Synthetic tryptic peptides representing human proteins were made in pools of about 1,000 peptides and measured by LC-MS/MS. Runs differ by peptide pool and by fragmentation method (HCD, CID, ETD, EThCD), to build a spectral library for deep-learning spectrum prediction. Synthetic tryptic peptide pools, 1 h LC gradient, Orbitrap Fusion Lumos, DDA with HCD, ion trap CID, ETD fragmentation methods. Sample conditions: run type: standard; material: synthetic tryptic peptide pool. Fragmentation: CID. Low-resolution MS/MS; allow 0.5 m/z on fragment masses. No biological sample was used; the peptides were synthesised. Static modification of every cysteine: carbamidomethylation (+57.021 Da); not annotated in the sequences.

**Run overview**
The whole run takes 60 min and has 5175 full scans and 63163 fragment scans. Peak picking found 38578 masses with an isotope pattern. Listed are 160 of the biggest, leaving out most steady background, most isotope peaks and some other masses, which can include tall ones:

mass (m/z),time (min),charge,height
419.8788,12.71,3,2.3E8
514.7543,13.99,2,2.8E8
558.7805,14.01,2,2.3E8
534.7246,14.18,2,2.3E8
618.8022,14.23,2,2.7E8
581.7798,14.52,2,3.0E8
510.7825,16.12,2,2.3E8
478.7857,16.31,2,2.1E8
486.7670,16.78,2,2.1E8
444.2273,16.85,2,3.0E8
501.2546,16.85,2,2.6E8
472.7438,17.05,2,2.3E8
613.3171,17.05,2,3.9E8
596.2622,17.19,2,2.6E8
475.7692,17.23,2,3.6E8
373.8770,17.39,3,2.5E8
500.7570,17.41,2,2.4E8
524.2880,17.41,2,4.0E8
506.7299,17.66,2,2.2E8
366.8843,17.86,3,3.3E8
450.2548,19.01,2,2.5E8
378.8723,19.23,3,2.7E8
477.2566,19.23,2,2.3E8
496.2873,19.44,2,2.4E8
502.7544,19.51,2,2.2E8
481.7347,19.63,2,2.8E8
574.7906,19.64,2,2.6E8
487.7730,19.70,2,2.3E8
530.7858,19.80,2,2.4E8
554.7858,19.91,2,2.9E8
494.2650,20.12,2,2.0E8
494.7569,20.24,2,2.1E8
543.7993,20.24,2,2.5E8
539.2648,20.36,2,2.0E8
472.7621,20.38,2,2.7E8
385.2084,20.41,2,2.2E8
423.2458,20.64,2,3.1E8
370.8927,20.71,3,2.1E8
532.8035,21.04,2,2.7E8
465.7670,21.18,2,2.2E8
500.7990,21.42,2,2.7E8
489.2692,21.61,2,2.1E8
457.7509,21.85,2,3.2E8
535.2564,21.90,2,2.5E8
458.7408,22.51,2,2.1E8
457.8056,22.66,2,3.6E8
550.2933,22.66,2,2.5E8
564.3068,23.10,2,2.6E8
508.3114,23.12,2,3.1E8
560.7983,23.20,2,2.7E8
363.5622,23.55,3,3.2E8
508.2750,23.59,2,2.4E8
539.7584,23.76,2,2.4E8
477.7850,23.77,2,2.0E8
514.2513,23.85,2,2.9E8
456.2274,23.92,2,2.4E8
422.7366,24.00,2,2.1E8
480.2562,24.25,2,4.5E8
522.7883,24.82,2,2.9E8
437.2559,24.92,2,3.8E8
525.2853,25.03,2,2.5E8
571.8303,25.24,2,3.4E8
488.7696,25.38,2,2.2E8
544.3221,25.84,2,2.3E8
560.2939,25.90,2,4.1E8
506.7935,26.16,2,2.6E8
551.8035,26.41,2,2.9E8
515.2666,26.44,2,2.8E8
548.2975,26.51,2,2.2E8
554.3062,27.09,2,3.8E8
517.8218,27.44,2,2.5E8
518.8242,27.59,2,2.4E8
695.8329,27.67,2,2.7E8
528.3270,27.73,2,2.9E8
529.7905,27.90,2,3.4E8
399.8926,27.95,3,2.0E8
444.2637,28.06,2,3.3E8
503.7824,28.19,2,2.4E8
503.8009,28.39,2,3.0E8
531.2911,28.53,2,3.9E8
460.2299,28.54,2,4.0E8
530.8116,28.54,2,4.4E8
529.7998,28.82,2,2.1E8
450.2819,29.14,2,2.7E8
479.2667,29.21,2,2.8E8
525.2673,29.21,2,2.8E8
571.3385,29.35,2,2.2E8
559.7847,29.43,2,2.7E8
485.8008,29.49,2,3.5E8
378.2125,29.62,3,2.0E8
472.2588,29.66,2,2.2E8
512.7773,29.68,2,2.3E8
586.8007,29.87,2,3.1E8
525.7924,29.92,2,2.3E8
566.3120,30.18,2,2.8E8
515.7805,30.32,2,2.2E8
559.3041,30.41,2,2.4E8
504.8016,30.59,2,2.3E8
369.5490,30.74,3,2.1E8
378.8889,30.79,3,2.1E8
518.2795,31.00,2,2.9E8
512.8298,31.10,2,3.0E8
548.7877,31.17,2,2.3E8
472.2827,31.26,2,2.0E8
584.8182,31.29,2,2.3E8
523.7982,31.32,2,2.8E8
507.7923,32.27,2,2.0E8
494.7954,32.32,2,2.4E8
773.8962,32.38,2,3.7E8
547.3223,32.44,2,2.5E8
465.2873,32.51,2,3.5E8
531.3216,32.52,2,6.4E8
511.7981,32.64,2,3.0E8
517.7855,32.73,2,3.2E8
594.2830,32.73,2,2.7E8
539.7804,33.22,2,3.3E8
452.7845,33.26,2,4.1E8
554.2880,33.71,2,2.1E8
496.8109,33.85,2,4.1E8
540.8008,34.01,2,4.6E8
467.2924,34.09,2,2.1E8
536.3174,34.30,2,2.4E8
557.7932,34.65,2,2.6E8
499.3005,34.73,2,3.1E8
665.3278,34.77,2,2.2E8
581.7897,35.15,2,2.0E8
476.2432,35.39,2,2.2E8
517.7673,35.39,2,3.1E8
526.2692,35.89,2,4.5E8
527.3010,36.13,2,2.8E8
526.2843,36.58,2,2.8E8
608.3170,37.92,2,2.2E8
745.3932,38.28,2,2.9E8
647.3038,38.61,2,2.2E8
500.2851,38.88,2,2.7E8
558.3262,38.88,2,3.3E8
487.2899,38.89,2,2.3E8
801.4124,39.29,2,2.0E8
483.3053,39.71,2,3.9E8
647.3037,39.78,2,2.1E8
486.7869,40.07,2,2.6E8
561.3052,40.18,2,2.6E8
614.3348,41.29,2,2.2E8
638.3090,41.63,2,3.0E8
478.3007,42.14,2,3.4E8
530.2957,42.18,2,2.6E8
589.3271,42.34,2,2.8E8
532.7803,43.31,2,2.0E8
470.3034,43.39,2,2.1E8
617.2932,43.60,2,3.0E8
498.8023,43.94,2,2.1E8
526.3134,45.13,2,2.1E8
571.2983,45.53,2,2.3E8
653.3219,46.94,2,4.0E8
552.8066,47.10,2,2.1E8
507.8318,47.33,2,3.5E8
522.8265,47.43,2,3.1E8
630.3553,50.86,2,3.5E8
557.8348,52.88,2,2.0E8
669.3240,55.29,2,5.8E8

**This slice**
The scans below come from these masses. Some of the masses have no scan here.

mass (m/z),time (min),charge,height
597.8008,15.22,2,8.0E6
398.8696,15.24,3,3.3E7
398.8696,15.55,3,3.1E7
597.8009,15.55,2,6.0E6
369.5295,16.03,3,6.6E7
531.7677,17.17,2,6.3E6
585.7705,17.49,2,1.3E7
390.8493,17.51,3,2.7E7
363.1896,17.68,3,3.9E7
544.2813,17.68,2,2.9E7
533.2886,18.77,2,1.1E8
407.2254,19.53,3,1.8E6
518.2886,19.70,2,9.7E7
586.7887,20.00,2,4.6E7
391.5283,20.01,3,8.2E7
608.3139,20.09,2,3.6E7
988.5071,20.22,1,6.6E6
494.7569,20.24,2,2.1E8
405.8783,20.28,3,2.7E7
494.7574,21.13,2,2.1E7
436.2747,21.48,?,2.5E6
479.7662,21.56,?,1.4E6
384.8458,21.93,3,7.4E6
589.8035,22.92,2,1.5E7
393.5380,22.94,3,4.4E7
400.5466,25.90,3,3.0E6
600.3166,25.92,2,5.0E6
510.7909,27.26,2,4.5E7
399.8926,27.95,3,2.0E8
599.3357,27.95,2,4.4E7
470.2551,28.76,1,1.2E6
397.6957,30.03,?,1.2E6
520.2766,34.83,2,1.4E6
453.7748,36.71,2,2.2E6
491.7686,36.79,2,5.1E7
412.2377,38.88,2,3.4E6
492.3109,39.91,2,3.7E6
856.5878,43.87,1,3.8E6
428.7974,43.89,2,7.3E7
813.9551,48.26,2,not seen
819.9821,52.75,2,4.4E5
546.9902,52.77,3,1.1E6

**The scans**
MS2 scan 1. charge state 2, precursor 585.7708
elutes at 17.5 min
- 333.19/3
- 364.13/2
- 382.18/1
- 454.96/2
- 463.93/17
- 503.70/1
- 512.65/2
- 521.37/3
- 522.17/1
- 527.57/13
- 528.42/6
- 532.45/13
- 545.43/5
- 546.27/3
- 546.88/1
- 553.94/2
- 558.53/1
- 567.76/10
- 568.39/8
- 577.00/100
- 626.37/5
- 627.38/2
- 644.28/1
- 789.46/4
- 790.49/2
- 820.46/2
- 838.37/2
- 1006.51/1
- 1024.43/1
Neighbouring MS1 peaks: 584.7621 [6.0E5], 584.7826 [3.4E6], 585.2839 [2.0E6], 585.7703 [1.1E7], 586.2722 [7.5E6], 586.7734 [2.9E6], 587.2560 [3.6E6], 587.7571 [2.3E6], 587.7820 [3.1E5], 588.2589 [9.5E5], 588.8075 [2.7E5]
Leading candidate: EDHYVGHWK (prob. 99%)
Fragment assignments:
577.00,parent-H2O++
463.93,y7++
545.43,b4
789.46,y6
333.19,y2
521.37,y8++
838.37,b7
790.49,y6 isotope
644.28,b5
382.18,b3

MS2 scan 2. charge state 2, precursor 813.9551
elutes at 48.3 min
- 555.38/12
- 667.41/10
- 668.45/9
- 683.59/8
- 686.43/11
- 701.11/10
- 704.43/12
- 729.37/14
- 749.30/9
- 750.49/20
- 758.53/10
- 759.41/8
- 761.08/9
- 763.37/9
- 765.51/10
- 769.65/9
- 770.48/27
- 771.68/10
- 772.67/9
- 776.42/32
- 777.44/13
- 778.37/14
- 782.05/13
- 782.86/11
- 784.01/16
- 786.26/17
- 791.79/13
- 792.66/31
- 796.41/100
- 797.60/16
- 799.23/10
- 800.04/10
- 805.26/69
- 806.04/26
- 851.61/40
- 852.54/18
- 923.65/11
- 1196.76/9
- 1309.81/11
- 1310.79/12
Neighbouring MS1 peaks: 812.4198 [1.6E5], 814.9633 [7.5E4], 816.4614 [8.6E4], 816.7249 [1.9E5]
Leading candidate: TGRLYLFPTFLGNK (prob. 90%)
Fragment assignments:
805.26,parent-H2O++
851.61,b7
776.42,y7
852.54,b7 isotope
777.44,y7 isotope
704.43,b6
686.43,b6-H2O
1309.81,b11
923.65,y8
758.53,y7-H2O
1196.76,b10

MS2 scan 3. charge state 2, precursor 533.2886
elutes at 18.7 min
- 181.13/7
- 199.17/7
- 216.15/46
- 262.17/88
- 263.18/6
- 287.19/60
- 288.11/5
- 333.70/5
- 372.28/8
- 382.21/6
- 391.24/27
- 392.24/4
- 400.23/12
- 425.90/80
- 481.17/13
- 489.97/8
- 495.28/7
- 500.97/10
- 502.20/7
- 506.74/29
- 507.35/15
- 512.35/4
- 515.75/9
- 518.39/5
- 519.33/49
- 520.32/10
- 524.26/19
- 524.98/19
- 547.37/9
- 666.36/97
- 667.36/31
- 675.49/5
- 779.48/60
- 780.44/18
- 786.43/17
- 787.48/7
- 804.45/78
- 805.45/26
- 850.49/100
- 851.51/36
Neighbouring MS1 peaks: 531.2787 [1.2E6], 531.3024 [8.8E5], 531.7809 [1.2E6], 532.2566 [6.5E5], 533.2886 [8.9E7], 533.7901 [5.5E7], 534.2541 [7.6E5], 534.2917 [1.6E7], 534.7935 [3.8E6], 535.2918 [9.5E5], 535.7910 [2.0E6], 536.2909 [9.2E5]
Leading candidate: SQALFKESR (prob. 99%)
Fragment assignments:
850.49,y7
666.36,y5
262.17,y2
425.90,y7++
804.45,b7
287.19,b3
779.48,y6
519.33,y4
216.15,b2
851.51,y7 isotope
667.36,y5 isotope
391.24,y3
805.45,b7 isotope
524.26,parent-H2O++
780.44,y6 isotope
786.43,b7-H2O
400.23,b4
520.32,y4 isotope
547.37,b5
489.97,y8++
372.28,a4
199.17,b2-NH3
382.21,b4-H2O
333.70,y5++
675.49,b6
392.24,y3 isotope

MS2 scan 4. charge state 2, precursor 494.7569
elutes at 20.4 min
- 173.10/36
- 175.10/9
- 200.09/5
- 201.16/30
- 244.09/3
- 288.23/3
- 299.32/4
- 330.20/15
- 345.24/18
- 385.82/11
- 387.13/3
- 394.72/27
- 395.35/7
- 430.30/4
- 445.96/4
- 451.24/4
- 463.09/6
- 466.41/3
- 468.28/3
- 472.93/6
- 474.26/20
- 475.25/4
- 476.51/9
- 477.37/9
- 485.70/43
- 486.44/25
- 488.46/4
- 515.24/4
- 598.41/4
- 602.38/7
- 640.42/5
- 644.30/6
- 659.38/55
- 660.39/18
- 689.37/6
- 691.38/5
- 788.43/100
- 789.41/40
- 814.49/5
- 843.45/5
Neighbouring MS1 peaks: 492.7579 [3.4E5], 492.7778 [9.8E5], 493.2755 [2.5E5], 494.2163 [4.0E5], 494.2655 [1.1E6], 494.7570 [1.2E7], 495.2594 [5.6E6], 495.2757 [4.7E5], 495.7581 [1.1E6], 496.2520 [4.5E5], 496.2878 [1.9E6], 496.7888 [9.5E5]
Leading candidate: SLEGQEGLR (prob. 99%)
Fragment assignments:
788.43,y7
659.38,y6
485.70,parent-H2O++
789.41,y7 isotope
173.10,a2
201.16,b2
394.72,y7++
474.26,y4
345.24,y3
660.39,y6 isotope
330.20,b3
385.82,y7-H2O++
175.10,y1
602.38,y5
644.30,b6
814.49,b8
515.24,b5
475.25,y4 isotope
451.24,y8++
288.23,y2
387.13,b4

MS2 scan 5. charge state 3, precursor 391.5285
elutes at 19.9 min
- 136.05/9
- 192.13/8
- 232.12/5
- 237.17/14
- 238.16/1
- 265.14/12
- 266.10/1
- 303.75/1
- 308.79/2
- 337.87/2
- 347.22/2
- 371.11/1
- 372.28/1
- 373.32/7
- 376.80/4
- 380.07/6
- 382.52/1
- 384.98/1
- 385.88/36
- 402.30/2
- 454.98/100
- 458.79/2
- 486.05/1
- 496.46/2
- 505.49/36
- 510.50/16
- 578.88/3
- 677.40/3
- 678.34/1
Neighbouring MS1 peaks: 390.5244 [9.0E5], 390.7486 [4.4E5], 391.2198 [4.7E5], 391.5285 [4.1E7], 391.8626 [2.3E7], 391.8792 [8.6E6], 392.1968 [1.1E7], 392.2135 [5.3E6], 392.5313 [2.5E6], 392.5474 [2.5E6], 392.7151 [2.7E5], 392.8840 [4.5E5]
Leading candidate: YTYERIDGR (prob. 99%)
Fragment assignments:
454.98,y7++
505.49,y8++
385.88,parent-H2O+++
237.17,a2
265.14,b2
136.05,Imm-Y
373.32,y6++
232.12,y2

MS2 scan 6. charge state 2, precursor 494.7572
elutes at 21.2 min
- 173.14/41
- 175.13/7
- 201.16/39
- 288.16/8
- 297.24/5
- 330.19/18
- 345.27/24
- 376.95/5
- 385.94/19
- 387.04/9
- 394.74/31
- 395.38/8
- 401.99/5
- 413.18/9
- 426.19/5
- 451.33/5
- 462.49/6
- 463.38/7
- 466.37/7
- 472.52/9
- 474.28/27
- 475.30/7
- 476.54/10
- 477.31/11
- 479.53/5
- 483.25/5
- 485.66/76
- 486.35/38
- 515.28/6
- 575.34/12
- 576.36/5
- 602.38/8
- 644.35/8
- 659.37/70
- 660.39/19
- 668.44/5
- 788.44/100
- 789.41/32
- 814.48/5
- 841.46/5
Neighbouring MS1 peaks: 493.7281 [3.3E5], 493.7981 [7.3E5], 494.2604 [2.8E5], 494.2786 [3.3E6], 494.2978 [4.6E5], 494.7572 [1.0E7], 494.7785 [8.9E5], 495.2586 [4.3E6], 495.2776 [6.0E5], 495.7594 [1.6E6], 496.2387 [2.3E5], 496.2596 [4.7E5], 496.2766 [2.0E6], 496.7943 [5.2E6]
The same precursor as scan 4. Shared peaks include scan 4's y2, y3, y4, y5, y6, y7, y7++ and y8++.
Leading candidate: SLEGQEGLR (prob. 99%)
Fragment assignments:
788.44,y7
485.66,parent-H2O++
659.37,y6
173.14,a2
201.16,b2
789.41,y7 isotope
394.74,y7++
474.28,y4
345.27,y3
660.39,y6 isotope
385.94,y7-H2O++
330.19,b3
602.38,y5
288.16,y2
644.35,b6
175.13,y1
475.30,y4 isotope
515.28,b5
451.33,y8++
814.48,b8

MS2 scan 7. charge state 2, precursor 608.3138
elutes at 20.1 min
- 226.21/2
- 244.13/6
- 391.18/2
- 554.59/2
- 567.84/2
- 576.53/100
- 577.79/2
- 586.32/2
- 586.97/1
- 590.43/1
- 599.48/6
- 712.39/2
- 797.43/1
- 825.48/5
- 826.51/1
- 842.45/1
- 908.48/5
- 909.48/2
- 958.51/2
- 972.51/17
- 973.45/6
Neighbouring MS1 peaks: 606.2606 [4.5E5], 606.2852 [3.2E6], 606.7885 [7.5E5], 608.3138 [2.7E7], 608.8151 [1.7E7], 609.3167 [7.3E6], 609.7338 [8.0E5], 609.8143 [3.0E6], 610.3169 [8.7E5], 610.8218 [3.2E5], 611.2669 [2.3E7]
Leading candidate: TRYYQIM(+15.99)PK (prob. 99%)
Fragment assignments:
972.51,b7
973.45,b7 isotope
244.13,y2
599.48,parent-H2O++
825.48,b6
712.39,b5
226.21,y2-H2O
826.51,b6 isotope

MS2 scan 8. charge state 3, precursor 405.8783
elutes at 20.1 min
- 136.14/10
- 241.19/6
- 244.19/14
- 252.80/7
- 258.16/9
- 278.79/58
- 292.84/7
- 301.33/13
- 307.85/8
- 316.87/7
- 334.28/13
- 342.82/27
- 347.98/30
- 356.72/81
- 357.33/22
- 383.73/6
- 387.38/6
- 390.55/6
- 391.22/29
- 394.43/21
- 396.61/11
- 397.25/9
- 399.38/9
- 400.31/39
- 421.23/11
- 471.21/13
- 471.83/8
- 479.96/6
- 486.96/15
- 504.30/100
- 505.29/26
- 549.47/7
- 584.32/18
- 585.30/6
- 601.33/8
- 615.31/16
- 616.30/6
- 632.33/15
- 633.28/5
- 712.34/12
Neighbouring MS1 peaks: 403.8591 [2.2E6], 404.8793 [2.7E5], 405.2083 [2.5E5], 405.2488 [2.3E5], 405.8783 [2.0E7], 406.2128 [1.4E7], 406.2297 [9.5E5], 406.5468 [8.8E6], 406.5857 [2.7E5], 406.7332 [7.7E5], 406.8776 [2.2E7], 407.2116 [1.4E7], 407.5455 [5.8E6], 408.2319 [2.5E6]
Leading candidate: TRYYQIM(+15.99)PK (prob. 99%)
Fragment assignments:
504.30,y4
356.72,b5++
347.98,b5-H2O++
391.22,y3
505.29,y4 isotope
584.32,b4
615.31,y5-NH3
486.96,b7++
632.33,y5
244.19,y2
712.34,b5
421.23,b3
136.14,Imm-Y
258.16,b2
252.80,y4++
292.84,b4++
316.87,y5++
479.96,y7++
585.30,b4 isotope
616.30,y5-NH3 isotope
241.19,b2-NH3
633.28,y5 isotope

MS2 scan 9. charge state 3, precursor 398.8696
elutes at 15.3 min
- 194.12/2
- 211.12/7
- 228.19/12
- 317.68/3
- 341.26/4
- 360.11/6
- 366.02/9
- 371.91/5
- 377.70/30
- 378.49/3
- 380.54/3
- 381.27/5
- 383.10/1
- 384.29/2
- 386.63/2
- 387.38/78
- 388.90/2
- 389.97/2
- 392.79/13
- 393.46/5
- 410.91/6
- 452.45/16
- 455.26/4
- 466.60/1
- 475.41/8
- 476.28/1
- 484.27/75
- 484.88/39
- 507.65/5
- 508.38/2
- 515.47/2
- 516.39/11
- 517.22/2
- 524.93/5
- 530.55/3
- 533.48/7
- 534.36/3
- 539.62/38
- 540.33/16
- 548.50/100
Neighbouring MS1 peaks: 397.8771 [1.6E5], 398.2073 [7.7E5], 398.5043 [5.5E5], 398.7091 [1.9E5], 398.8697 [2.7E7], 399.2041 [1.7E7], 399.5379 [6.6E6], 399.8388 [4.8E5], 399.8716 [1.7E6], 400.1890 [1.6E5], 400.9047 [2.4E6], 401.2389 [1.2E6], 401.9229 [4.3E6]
Leading candidate: VQM(+15.99)TWTREK (prob. 99%)
Fragment assignments:
548.50,y8++
484.27,y7++
228.19,b2
366.02,y8+++
475.41,y7-H2O++
211.12,b2-NH3
410.91,y6++
524.93,b8++

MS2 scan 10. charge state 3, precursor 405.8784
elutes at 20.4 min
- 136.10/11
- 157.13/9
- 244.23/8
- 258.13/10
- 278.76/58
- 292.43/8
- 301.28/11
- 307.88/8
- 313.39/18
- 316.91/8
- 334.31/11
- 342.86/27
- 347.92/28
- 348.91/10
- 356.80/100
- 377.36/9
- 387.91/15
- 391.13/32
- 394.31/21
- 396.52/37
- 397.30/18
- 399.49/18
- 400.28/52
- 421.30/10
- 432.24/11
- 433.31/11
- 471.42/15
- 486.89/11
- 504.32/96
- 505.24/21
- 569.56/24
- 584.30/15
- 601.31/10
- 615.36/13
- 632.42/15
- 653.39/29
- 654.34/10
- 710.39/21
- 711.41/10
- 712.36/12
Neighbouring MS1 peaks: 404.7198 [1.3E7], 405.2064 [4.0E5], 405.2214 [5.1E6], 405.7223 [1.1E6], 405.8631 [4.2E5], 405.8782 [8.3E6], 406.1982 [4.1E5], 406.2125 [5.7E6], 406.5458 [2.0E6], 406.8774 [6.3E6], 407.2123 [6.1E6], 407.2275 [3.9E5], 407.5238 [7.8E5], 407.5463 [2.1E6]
The same precursor as scan 8 and at about the same time. The peaks in common include scan 8's b5, b5++, b7++, y2, y3, y4, y5 and y5++.
Leading candidate: TRYYQIM(+15.99)PK (prob. 99%)
Fragment assignments:
356.80,b5++
504.32,y4
400.28,parent-H2O+++
391.13,y3
347.92,b5-H2O++
505.24,y4 isotope
584.30,b4
632.42,y5
615.36,y5-NH3
712.36,b5
136.10,Imm-Y
486.89,b7++
421.30,b3
258.13,b2
244.23,y2
307.88,y5-H2O++
316.91,y5++
292.43,b4++

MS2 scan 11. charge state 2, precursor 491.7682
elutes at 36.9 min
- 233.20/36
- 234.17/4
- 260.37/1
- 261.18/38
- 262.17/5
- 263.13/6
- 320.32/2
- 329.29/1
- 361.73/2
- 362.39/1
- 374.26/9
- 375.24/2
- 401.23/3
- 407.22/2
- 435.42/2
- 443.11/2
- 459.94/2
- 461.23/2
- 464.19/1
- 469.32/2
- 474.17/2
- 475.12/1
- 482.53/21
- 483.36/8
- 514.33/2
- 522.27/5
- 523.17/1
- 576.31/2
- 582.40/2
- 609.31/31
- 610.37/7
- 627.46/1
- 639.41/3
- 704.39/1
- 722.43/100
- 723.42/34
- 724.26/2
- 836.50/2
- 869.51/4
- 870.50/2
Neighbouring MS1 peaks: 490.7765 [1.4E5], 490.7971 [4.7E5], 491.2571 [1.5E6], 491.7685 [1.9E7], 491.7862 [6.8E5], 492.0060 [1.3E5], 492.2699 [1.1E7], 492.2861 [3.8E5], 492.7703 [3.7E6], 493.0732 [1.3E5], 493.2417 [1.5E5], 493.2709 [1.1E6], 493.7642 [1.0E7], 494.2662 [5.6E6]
Leading candidate: LFLSDM(+15.99)IK (prob. 99%)
Fragment assignments:
722.43,y6
261.18,b2
233.20,a2
609.31,y5
482.53,parent-H2O++
374.26,b3
610.37,y5 isotope
522.27,y4
869.51,y7
435.42,y7++
461.23,b4
407.22,y3
836.50,b7
870.50,y7 isotope
375.24,b3 isotope
576.31,b5
523.17,y4 isotope

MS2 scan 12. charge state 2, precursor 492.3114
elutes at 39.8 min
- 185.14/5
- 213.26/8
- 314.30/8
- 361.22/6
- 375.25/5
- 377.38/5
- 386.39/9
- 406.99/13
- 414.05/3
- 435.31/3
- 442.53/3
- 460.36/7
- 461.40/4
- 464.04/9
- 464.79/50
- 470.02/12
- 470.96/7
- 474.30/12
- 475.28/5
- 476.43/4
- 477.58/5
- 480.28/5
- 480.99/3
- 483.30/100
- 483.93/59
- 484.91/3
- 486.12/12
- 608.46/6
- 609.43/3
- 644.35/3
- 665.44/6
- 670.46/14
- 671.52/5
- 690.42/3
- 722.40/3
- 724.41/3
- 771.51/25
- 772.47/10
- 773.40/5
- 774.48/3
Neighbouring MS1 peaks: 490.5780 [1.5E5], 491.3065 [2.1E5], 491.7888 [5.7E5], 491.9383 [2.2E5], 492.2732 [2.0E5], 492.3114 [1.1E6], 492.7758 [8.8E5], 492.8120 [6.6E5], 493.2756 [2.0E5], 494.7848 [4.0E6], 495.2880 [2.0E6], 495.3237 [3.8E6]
Leading candidate: no reliable match

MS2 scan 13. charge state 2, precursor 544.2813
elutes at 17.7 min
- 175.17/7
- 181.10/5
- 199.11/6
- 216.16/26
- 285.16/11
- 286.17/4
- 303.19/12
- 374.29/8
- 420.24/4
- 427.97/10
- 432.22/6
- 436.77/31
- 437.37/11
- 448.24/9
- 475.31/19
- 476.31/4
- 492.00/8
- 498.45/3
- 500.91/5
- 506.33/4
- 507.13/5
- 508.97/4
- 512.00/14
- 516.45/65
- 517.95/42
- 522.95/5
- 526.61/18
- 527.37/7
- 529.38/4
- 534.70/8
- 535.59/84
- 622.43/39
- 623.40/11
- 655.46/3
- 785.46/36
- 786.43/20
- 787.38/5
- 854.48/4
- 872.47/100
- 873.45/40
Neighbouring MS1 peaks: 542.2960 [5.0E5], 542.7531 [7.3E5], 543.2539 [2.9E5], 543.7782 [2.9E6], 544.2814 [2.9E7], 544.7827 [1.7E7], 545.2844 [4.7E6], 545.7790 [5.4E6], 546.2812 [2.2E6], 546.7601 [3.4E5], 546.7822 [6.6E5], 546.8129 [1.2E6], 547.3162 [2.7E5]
Leading candidate: SQSYFTAKR (prob. 99%)
Fragment assignments:
872.47,y7
535.59,parent-H2O++
873.45,y7 isotope
622.43,y5
785.46,y6
436.77,y7++
216.16,b2
786.43,y6 isotope
475.31,y4
303.19,b3 or y2
623.40,y5 isotope
285.16,b3-H2O
427.97,y7-H2O++
448.24,b4-H2O
492.00,y8-H2O++
374.29,y3
175.17,y1
199.11,b2-NH3
500.91,y8++
476.31,y4 isotope
854.48,y7-H2O

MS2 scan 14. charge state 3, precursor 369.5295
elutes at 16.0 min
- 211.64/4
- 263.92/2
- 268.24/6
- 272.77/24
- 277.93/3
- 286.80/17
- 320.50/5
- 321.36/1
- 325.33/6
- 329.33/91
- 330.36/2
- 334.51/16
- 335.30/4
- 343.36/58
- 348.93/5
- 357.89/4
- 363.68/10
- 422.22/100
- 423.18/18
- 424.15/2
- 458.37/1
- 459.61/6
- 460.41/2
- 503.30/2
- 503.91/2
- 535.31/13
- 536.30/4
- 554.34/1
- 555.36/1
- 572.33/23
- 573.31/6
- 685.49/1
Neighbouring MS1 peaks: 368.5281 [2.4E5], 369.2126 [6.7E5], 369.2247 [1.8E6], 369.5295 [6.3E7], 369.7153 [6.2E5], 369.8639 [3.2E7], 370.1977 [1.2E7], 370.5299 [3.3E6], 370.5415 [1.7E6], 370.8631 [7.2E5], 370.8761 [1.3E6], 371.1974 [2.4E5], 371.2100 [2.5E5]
Leading candidate: TSRNIISCR (prob. 99%)
Fragment assignments:
422.22,y3
343.36,b6++
572.33,b5
423.18,y3 isotope
286.80,b5++
334.51,b6-H2O++
535.31,y4
363.68,parent-H2O+++
268.24,y4++
573.31,b5 isotope
211.64,y3++
536.30,y4 isotope
503.30,y8++
685.49,b6

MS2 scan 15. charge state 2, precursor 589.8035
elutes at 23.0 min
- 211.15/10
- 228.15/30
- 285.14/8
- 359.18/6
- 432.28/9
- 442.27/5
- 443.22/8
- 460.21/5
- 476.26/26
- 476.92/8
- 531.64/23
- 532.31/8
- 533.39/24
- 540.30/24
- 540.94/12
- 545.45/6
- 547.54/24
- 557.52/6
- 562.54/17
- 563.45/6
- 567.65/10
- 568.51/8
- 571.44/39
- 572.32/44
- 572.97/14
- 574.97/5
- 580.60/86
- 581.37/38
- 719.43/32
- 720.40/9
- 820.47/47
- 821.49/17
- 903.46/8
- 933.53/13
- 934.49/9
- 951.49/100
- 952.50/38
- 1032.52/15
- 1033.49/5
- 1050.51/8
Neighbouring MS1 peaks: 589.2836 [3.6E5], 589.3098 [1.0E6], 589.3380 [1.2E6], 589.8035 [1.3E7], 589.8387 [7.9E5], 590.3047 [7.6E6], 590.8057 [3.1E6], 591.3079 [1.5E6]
Relative to scan 9, this peptide measures about 15.99 Da lighter. The peaks in common include scan 9's b2. Moved by the same mass, divided by the ion's charge: that scan's y7++ to 476.26, y8++ to 540.30.
Leading candidate: VQMTWTREK (prob. 99%)
Fragment assignments:
951.49,y7
580.60,parent-H2O++
820.47,y6
952.50,y7 isotope
719.43,y5
228.15,b2
476.26,y7++
540.30,y8++
533.39,y4
821.49,y6 isotope
1032.52,b8
933.53,y7-H2O
211.15,b2-NH3
432.28,y3
720.40,y5 isotope
443.22,b4-NH3
903.46,b7
359.18,b3
1033.49,b8 isotope
460.21,b4
442.27,b4-H2O

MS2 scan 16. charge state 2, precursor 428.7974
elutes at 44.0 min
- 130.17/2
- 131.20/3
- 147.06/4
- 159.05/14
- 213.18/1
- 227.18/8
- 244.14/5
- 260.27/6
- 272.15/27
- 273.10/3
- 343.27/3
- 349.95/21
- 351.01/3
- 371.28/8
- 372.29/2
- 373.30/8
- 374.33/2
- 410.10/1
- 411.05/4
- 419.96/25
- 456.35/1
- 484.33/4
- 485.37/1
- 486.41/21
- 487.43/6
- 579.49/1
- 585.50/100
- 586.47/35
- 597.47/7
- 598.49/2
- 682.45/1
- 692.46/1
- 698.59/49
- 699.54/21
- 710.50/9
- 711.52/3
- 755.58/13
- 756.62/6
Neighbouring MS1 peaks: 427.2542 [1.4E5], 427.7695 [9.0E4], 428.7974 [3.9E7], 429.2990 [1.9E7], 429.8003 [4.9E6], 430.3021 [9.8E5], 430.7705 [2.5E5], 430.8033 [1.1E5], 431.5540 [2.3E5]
Leading candidate: ASLVLILK (prob. 95%)
Fragment assignments:
585.50,y5
698.59,y6
586.47,y5 isotope
272.15,b3
419.96,parent-H2O++
486.41,y4
699.54,y6 isotope
349.95,y6++
159.05,b2
710.50,b7
371.28,b4
373.30,y3
597.47,b6
260.27,y2
487.43,y4 isotope
244.14,a3
147.06,y1
484.33,b5
343.27,a4
711.52,b7 isotope
131.20,a2
598.49,b6 isotope
374.33,y3 isotope
372.29,b4 isotope
692.46,b7-H2O
485.37,b5 isotope

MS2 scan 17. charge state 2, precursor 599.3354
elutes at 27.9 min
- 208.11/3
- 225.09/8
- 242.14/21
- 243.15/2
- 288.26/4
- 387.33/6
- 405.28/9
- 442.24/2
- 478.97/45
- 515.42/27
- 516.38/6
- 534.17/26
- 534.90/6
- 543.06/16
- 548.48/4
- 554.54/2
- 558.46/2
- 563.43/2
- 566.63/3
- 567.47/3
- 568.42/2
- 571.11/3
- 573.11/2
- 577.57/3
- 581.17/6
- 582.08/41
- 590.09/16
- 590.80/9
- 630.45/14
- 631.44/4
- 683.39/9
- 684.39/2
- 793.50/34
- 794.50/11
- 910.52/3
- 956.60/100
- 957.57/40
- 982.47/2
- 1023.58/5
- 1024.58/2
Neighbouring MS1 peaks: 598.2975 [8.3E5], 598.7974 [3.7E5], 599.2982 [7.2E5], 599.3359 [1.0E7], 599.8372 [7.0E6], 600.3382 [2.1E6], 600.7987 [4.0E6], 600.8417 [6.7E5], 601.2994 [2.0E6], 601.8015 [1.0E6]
Leading candidate: LQYYDKVLR (prob. 99%)
Fragment assignments:
956.60,y7
478.97,y7++
957.57,y7 isotope
793.50,y6
515.42,y4
242.14,b2
543.06,y8++
590.09,parent-H2O++
630.45,y5
794.50,y6 isotope
683.39,b5
405.28,b3
225.09,b2-NH3
516.38,y4 isotope
1023.58,b8
631.44,y5 isotope
288.26,y2
910.52,b7
1024.58,b8 isotope
684.39,b5 isotope

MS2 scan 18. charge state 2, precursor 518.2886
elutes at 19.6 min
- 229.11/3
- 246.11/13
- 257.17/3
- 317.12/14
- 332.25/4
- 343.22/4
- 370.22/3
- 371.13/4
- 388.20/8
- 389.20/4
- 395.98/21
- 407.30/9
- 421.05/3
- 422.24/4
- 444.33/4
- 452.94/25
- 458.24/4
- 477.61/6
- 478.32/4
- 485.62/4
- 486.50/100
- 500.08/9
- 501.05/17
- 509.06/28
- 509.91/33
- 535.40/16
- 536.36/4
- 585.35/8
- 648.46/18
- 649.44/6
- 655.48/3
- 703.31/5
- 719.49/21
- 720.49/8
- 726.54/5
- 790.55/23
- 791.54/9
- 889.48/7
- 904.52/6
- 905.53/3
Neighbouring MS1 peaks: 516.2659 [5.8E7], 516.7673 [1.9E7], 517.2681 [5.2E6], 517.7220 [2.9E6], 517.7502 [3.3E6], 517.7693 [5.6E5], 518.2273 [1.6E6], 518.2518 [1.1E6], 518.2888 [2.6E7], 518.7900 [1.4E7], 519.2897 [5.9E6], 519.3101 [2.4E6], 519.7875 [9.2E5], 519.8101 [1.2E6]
Leading candidate: MNAAIKM(+15.99)LK (prob. 99%)
Fragment assignments:
452.94,y8++
790.55,y7
719.49,y6
395.98,y7++
648.46,y5
535.40,y4
317.12,b3
246.11,b2
791.54,y7 isotope
407.30,y3
720.49,y6 isotope
388.20,b4
889.48,b8
649.44,y5 isotope
904.52,y8
371.13,b4-NH3
536.36,y4 isotope
229.11,b2-NH3
905.53,y8 isotope
370.22,b4-H2O

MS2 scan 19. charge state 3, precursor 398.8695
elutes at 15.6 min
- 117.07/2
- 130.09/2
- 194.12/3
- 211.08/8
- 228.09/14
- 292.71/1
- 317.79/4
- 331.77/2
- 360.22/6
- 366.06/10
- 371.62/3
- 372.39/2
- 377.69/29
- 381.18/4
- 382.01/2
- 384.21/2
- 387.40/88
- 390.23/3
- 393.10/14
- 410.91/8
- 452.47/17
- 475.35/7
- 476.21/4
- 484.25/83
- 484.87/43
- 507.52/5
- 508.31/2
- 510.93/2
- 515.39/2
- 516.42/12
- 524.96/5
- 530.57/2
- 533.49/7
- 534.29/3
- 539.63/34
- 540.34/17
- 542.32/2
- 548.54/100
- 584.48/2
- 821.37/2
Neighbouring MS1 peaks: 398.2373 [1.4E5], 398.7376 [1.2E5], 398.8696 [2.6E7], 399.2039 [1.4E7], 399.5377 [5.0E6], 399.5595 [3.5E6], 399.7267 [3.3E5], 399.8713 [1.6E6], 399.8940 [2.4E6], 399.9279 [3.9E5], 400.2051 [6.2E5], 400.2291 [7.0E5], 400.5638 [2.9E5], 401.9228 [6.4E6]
The same precursor as scan 9 and at about the same time. Recurring here: that scan's b2, b8++, y6++, y7++, y8++ and y8+++.
Leading candidate: VQM(+15.99)TWTREK (prob. 99%)
Fragment assignments:
548.54,y8++
484.25,y7++
393.10,parent-H2O+++
228.09,b2
366.06,y8+++
211.08,b2-NH3
410.91,y6++
533.49,y4
475.35,y7-H2O++
524.96,b8++
534.29,y4 isotope
515.39,y4-H2O

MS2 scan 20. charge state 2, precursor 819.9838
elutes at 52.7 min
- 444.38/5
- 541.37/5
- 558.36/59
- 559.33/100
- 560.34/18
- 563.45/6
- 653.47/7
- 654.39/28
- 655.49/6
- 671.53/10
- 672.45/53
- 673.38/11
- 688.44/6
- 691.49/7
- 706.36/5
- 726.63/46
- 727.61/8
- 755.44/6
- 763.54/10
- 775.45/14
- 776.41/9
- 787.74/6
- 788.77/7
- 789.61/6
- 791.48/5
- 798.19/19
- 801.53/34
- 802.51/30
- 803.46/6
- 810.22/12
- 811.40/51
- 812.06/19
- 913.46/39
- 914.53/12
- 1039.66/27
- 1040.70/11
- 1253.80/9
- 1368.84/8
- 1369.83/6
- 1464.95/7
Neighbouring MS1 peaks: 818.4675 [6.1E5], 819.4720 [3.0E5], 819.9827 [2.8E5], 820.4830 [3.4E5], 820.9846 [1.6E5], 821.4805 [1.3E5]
Leading candidate: NRDTLPTDIVLLLR (prob. 99%)
Fragment assignments:
811.40,parent-H2O++
726.63,y6
913.46,b8
1039.66,y9
914.53,b8 isotope
1040.70,y9 isotope
1253.80,y11
1368.84,y12
727.61,y6 isotope
1464.95,b13
1369.83,y12 isotope
563.45,b10++

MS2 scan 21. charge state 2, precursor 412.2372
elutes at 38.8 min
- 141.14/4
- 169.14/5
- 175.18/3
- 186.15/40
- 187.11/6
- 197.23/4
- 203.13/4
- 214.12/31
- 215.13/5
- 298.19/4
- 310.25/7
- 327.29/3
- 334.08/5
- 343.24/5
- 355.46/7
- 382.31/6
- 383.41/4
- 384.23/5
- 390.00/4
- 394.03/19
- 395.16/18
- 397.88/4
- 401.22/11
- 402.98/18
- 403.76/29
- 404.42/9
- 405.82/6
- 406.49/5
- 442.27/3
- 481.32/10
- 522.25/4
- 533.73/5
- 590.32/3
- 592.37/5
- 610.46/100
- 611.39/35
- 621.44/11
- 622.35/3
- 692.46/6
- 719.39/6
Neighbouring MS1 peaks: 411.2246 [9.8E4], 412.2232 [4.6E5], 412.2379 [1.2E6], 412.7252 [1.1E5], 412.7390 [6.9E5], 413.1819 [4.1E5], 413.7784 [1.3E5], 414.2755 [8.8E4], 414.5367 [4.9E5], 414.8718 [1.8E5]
Leading candidate: NVEVLHL (prob. 98%)
Fragment assignments:
610.46,y5
186.15,a2
611.39,y5 isotope
214.12,b2
481.32,y4
382.31,y3
692.46,b6
343.24,b3
592.37,y5-H2O
197.23,b2-NH3
442.27,b4

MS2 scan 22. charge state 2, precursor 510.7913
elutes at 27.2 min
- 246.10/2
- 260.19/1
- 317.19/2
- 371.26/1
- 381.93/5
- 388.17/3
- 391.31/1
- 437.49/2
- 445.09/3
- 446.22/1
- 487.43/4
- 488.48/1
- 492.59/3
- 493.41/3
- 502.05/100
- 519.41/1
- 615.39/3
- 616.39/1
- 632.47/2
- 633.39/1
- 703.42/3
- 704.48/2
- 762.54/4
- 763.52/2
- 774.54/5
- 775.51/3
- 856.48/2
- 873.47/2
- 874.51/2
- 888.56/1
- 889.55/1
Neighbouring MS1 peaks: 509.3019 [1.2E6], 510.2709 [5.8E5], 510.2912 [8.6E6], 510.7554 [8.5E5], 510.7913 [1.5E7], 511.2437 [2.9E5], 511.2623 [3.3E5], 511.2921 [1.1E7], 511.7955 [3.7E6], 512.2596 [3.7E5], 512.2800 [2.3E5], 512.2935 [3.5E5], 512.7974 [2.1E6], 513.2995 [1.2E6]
Leading candidate: MNAAIKMLK selected as M+1 (prob. 99%)
Fragment assignments:
774.54,y7
388.17,b4
703.42,y6
775.51,y7 isotope
615.39,y5-NH3
246.10,b2
632.47,y5
317.19,b3
704.48,y6 isotope
873.47,b8
616.39,y5-NH3 isotope
391.31,y3
260.19,y2

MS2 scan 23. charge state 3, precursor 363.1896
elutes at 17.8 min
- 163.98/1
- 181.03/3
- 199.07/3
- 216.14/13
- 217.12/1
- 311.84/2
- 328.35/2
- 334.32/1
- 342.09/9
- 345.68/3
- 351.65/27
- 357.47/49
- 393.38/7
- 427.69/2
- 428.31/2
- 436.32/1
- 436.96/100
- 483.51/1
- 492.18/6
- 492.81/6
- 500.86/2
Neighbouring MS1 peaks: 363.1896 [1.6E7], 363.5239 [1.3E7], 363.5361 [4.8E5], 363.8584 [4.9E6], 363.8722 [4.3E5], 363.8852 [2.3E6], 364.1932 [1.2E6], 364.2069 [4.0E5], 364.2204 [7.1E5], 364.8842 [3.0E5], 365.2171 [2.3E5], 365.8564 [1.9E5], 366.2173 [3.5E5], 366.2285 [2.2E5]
Leading candidate: SQSYFTAKR (prob. 99%)
Fragment assignments:
436.96,y7++
216.14,b2
199.07,b2-NH3

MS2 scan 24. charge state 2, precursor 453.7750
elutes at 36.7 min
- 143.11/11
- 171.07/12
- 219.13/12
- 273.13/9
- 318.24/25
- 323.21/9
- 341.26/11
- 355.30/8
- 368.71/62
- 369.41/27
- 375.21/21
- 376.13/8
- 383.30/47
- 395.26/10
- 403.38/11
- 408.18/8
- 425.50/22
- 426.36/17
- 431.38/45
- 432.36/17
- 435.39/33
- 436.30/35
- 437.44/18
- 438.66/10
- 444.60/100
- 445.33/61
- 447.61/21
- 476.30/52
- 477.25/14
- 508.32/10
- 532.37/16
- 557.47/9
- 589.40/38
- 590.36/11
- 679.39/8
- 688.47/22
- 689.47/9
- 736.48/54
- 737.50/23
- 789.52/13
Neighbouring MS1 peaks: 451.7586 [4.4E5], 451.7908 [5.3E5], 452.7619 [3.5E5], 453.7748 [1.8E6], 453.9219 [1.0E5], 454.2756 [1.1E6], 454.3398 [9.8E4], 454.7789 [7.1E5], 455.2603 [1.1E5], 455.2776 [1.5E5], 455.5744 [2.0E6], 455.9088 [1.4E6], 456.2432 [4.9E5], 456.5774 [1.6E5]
Leading candidate: GIFITRTV (prob. 99%)
Fragment assignments:
444.60,parent-H2O++
368.71,y6++
736.48,y6
476.30,y4
431.38,b4
589.40,y5
318.24,b3
737.50,y6 isotope
688.47,b6
425.50,y7++
375.21,y3
432.36,b4 isotope
532.37,b5
477.25,y4 isotope
789.52,b7
171.07,b2
219.13,y2
590.36,y5 isotope
143.11,a2
395.26,b7++
689.47,b6 isotope

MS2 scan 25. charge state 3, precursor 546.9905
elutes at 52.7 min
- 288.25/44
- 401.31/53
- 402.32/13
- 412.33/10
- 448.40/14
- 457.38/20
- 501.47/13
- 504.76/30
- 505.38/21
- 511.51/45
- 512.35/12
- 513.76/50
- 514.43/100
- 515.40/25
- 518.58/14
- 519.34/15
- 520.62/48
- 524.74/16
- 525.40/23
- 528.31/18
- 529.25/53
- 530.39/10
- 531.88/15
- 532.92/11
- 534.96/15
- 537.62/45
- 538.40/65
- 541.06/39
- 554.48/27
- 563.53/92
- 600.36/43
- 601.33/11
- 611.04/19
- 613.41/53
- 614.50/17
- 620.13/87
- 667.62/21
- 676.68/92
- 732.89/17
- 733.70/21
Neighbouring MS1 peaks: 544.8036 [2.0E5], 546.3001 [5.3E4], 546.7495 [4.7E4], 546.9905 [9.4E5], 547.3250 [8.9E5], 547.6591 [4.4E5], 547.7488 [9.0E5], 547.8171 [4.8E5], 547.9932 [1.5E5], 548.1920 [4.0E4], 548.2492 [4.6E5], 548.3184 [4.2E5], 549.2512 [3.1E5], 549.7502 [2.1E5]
Leading candidate: NRDTLPTDIVLLLR (prob. 99%)
Fragment assignments:
514.43,y4
676.68,b12++
563.53,b10++
620.13,b11++
401.31,y3
613.41,y5
513.76,b9++
520.62,y9++
288.25,y2
600.36,b5
541.06,parent-H2O+++
554.48,b10-H2O++
515.40,y4 isotope
457.38,b8++
611.04,b11-H2O++
614.50,y5 isotope
732.89,b13++
448.40,b8-H2O++
402.32,y3 isotope
601.33,b5 isotope

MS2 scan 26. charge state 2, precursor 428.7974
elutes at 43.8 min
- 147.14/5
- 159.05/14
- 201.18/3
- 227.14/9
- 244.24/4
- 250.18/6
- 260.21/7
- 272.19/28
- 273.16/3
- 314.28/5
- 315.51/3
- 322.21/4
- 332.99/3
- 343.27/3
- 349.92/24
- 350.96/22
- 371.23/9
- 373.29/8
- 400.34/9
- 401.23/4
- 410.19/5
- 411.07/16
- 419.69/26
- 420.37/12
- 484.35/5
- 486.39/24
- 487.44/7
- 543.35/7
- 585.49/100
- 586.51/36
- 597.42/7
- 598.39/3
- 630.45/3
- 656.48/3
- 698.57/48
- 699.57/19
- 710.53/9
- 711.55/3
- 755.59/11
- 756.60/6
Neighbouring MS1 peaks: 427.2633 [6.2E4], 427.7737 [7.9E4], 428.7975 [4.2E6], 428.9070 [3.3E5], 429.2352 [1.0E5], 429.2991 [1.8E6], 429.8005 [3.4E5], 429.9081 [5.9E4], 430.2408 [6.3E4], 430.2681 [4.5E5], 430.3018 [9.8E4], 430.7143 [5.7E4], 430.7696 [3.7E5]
The same precursor as scan 16 and at about the same time. Recurring here: that scan's b7, y1, y2, y3, y4, y5, y6 and y6++.
Leading candidate: ASLVLILK (prob. 90%)
Fragment assignments:
585.49,y5
698.57,y6
586.51,y5 isotope
272.19,b3
419.69,parent-H2O++
349.92,y6++
486.39,y4
699.57,y6 isotope
159.05,b2
371.23,b4
710.53,b7
373.29,y3
597.42,b6
487.44,y4 isotope
260.21,y2
147.14,y1
484.35,b5
343.27,a4
711.55,b7 isotope
598.39,b6 isotope

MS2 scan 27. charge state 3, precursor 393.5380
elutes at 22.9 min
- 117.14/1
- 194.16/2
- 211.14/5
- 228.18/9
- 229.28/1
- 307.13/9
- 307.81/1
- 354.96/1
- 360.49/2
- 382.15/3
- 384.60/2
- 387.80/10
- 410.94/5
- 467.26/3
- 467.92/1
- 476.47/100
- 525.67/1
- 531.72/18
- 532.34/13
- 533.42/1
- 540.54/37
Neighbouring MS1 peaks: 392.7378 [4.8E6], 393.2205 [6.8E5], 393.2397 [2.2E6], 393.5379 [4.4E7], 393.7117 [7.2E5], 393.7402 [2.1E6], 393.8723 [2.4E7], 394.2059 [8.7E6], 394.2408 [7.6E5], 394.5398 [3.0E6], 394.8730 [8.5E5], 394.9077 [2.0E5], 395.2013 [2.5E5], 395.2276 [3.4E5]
The same neutral mass as scan 15, in a different charge state and at about the same time. Recurring here: scan 15's b2, y7++ and y8++.
Leading candidate: VQMTWTREK (prob. 99%)
Fragment assignments:
476.47,y7++
540.54,y8++
531.72,y8-NH3++ or y8-H2O++
387.80,parent-H2O+++
228.18,b2
410.94,y6++
211.14,b2-NH3
467.26,y7-H2O++

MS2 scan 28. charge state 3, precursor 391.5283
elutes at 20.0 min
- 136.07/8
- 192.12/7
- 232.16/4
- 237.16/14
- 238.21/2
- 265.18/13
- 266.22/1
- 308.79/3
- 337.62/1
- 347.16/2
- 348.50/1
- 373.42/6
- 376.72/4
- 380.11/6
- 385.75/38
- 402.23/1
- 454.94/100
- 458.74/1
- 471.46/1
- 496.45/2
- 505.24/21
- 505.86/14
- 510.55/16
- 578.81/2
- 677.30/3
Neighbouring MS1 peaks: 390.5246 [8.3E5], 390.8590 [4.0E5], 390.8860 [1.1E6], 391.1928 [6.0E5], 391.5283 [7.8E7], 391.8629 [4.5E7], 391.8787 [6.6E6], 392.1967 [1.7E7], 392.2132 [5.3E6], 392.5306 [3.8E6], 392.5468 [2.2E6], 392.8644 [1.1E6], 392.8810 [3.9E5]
Same precursor as scan 5 and at about the same time. Recurring here: that scan's b2, y2, y6++, y7++ and y8++.
Leading candidate: YTYERIDGR (prob. 99%)
Fragment assignments:
454.94,y7++
385.75,parent-H2O+++
505.24,y8++
237.16,a2
265.18,b2
136.07,Imm-Y
373.42,y6++
232.16,y2
308.79,y5++
496.45,y8-H2O++

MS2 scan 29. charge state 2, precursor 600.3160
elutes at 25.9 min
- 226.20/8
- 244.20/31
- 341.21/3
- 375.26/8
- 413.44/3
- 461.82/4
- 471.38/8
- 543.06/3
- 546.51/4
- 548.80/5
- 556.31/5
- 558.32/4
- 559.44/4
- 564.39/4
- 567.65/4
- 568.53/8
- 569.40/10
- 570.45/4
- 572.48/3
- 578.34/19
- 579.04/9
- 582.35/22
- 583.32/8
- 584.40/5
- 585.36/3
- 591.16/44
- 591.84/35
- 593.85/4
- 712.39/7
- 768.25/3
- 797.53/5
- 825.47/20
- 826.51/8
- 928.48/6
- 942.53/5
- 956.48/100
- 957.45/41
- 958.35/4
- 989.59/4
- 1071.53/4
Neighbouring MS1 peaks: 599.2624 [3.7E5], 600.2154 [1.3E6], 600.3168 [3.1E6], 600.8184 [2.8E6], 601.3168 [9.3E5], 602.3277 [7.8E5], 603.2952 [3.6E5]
Relative to scan 7, the neutral mass is about 16.00 Da lighter. Recurring here: that scan's b5, b6 and y2. Shifted by that mass: that scan's b7 to 956.48.
Leading candidate: TRYYQIMPK (prob. 95%)
Fragment assignments:
956.48,b7
591.16,parent-H2O++
957.45,b7 isotope
244.20,y2
825.47,b6
226.20,y2-H2O
826.51,b6 isotope
471.38,y4-NH3
375.26,y3
712.39,b5
928.48,a7
797.53,a6
556.31,a4
942.53,y7

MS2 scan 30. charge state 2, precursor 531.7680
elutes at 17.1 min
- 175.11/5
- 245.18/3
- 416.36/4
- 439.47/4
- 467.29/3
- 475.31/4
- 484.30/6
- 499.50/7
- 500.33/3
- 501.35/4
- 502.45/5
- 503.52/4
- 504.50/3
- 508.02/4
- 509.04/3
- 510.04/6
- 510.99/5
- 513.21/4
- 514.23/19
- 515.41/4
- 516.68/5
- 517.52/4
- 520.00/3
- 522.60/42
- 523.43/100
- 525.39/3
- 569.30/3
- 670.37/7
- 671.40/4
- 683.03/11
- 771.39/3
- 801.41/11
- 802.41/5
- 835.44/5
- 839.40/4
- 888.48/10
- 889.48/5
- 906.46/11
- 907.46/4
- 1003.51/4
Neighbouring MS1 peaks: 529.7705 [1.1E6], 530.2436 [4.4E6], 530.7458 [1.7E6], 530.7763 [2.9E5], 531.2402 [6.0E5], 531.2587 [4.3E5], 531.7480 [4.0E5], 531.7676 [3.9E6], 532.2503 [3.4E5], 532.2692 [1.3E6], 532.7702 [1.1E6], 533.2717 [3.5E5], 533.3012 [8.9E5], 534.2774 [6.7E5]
Leading candidate: RAQQWMSR (prob. 99%)
Fragment assignments:
522.60,parent-H2O++
801.41,b6
906.46,y7
888.48,b7
670.37,b5
484.30,b4
835.44,y6
175.11,y1
802.41,b6 isotope
907.46,y7 isotope
671.40,b5 isotope
467.29,b4-NH3
245.18,y2-NH3

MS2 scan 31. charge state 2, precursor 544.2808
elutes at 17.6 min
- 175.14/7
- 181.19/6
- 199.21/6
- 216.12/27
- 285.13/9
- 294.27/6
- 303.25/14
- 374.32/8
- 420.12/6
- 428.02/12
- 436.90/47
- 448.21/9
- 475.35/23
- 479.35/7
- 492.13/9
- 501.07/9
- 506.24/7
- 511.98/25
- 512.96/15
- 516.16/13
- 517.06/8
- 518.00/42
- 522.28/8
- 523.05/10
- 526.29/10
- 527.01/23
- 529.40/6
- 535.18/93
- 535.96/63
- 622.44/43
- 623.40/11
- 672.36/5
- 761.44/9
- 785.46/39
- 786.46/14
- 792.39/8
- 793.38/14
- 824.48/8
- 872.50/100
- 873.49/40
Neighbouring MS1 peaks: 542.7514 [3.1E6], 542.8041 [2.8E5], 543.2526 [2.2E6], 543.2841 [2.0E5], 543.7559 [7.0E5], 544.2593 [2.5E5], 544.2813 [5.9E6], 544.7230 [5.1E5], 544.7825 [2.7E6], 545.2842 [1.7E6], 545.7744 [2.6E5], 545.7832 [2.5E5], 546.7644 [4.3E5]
Same precursor as scan 13 and at about the same time. The peaks in common include scan 13's y1, y3, y4, y5, y6, y7, y7++ and y8++.
Leading candidate: SQSYFTAKR (prob. 99%)
Fragment assignments:
872.50,y7
535.18,parent-H2O++
436.90,y7++
622.44,y5
873.49,y7 isotope
785.46,y6
216.12,b2
475.35,y4
786.46,y6 isotope
303.25,y2 or b3
623.40,y5 isotope
501.07,y8++
448.21,b4-H2O
285.13,b3-H2O
374.32,y3
175.14,y1
199.21,b2-NH3

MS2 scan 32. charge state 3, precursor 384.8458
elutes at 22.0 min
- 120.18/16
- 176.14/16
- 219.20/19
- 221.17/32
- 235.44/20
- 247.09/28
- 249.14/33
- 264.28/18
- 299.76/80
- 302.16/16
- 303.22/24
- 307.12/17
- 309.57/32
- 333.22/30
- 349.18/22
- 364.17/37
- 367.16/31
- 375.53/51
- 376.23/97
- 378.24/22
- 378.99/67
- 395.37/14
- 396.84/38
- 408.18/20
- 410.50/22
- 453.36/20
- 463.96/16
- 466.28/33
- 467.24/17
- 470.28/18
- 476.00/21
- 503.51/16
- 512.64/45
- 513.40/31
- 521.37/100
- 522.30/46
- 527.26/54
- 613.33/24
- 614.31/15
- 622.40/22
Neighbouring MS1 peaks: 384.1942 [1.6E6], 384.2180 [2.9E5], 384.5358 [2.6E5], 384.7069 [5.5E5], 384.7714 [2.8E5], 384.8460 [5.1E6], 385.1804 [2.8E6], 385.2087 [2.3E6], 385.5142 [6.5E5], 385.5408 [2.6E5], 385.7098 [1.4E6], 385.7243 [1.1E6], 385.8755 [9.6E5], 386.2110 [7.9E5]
Against scan 1, the neutral mass is about 18.01 Da lighter. Recurring here: that scan's y2, y7++ and y8++. Moved by the same mass: that scan's b3 to 364.17.
Leading candidate: E(-18.01)DHYVGHWK (prob. 60%); ED(-18.01)HYVGHWK (prob. 25%)
The fragments leave the site open.
Fragment assignments, assuming the first:
521.37,y8++
378.99,parent-H2O+++
527.26,y4 or b4
364.17,b3
309.57,y7+++
333.22,y2
264.28,y4++ or b4++
470.28,y3
463.96,y7++
395.37,y6++

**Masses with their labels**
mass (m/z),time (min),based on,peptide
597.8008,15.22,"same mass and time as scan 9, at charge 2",VQM(+15.99)TWTREK
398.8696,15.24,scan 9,VQM(+15.99)TWTREK
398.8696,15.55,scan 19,VQM(+15.99)TWTREK
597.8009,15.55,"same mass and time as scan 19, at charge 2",VQM(+15.99)TWTREK
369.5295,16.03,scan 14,TSRNIISCR
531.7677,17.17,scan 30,RAQQWMSR
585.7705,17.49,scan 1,EDHYVGHWK
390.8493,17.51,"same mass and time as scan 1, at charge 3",EDHYVGHWK
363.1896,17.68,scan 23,SQSYFTAKR
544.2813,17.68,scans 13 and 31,SQSYFTAKR
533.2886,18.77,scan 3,SQALFKESR
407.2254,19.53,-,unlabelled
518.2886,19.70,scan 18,MNAAIKM(+15.99)LK
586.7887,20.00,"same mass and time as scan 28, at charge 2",YTYERIDGR
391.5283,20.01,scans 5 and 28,YTYERIDGR
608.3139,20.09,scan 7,TRYYQIM(+15.99)PK
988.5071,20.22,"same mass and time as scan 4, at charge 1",SLEGQEGLR
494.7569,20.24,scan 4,SLEGQEGLR
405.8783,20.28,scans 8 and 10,TRYYQIM(+15.99)PK
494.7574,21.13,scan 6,SLEGQEGLR
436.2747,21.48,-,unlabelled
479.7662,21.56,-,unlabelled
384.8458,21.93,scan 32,E(-18.01)DHYVGHWK (site uncertain)
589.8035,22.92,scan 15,VQMTWTREK
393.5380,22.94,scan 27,VQMTWTREK
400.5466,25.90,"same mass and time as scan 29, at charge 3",TRYYQIMPK
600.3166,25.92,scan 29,TRYYQIMPK
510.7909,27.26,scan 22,MNAAIKMLK selected as M+1
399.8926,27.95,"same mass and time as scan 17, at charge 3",LQYYDKVLR
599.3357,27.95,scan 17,LQYYDKVLR
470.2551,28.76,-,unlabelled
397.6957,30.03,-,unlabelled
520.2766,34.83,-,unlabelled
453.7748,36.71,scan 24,GIFITRTV
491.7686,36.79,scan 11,LFLSDM(+15.99)IK
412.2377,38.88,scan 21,NVEVLHL
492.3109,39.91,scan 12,unlabelled
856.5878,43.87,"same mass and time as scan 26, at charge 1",ASLVLILK
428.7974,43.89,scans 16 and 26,ASLVLILK
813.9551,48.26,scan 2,TGRLYLFPTFLGNK
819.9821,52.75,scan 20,NRDTLPTDIVLLLR
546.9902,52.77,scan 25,NRDTLPTDIVLLLR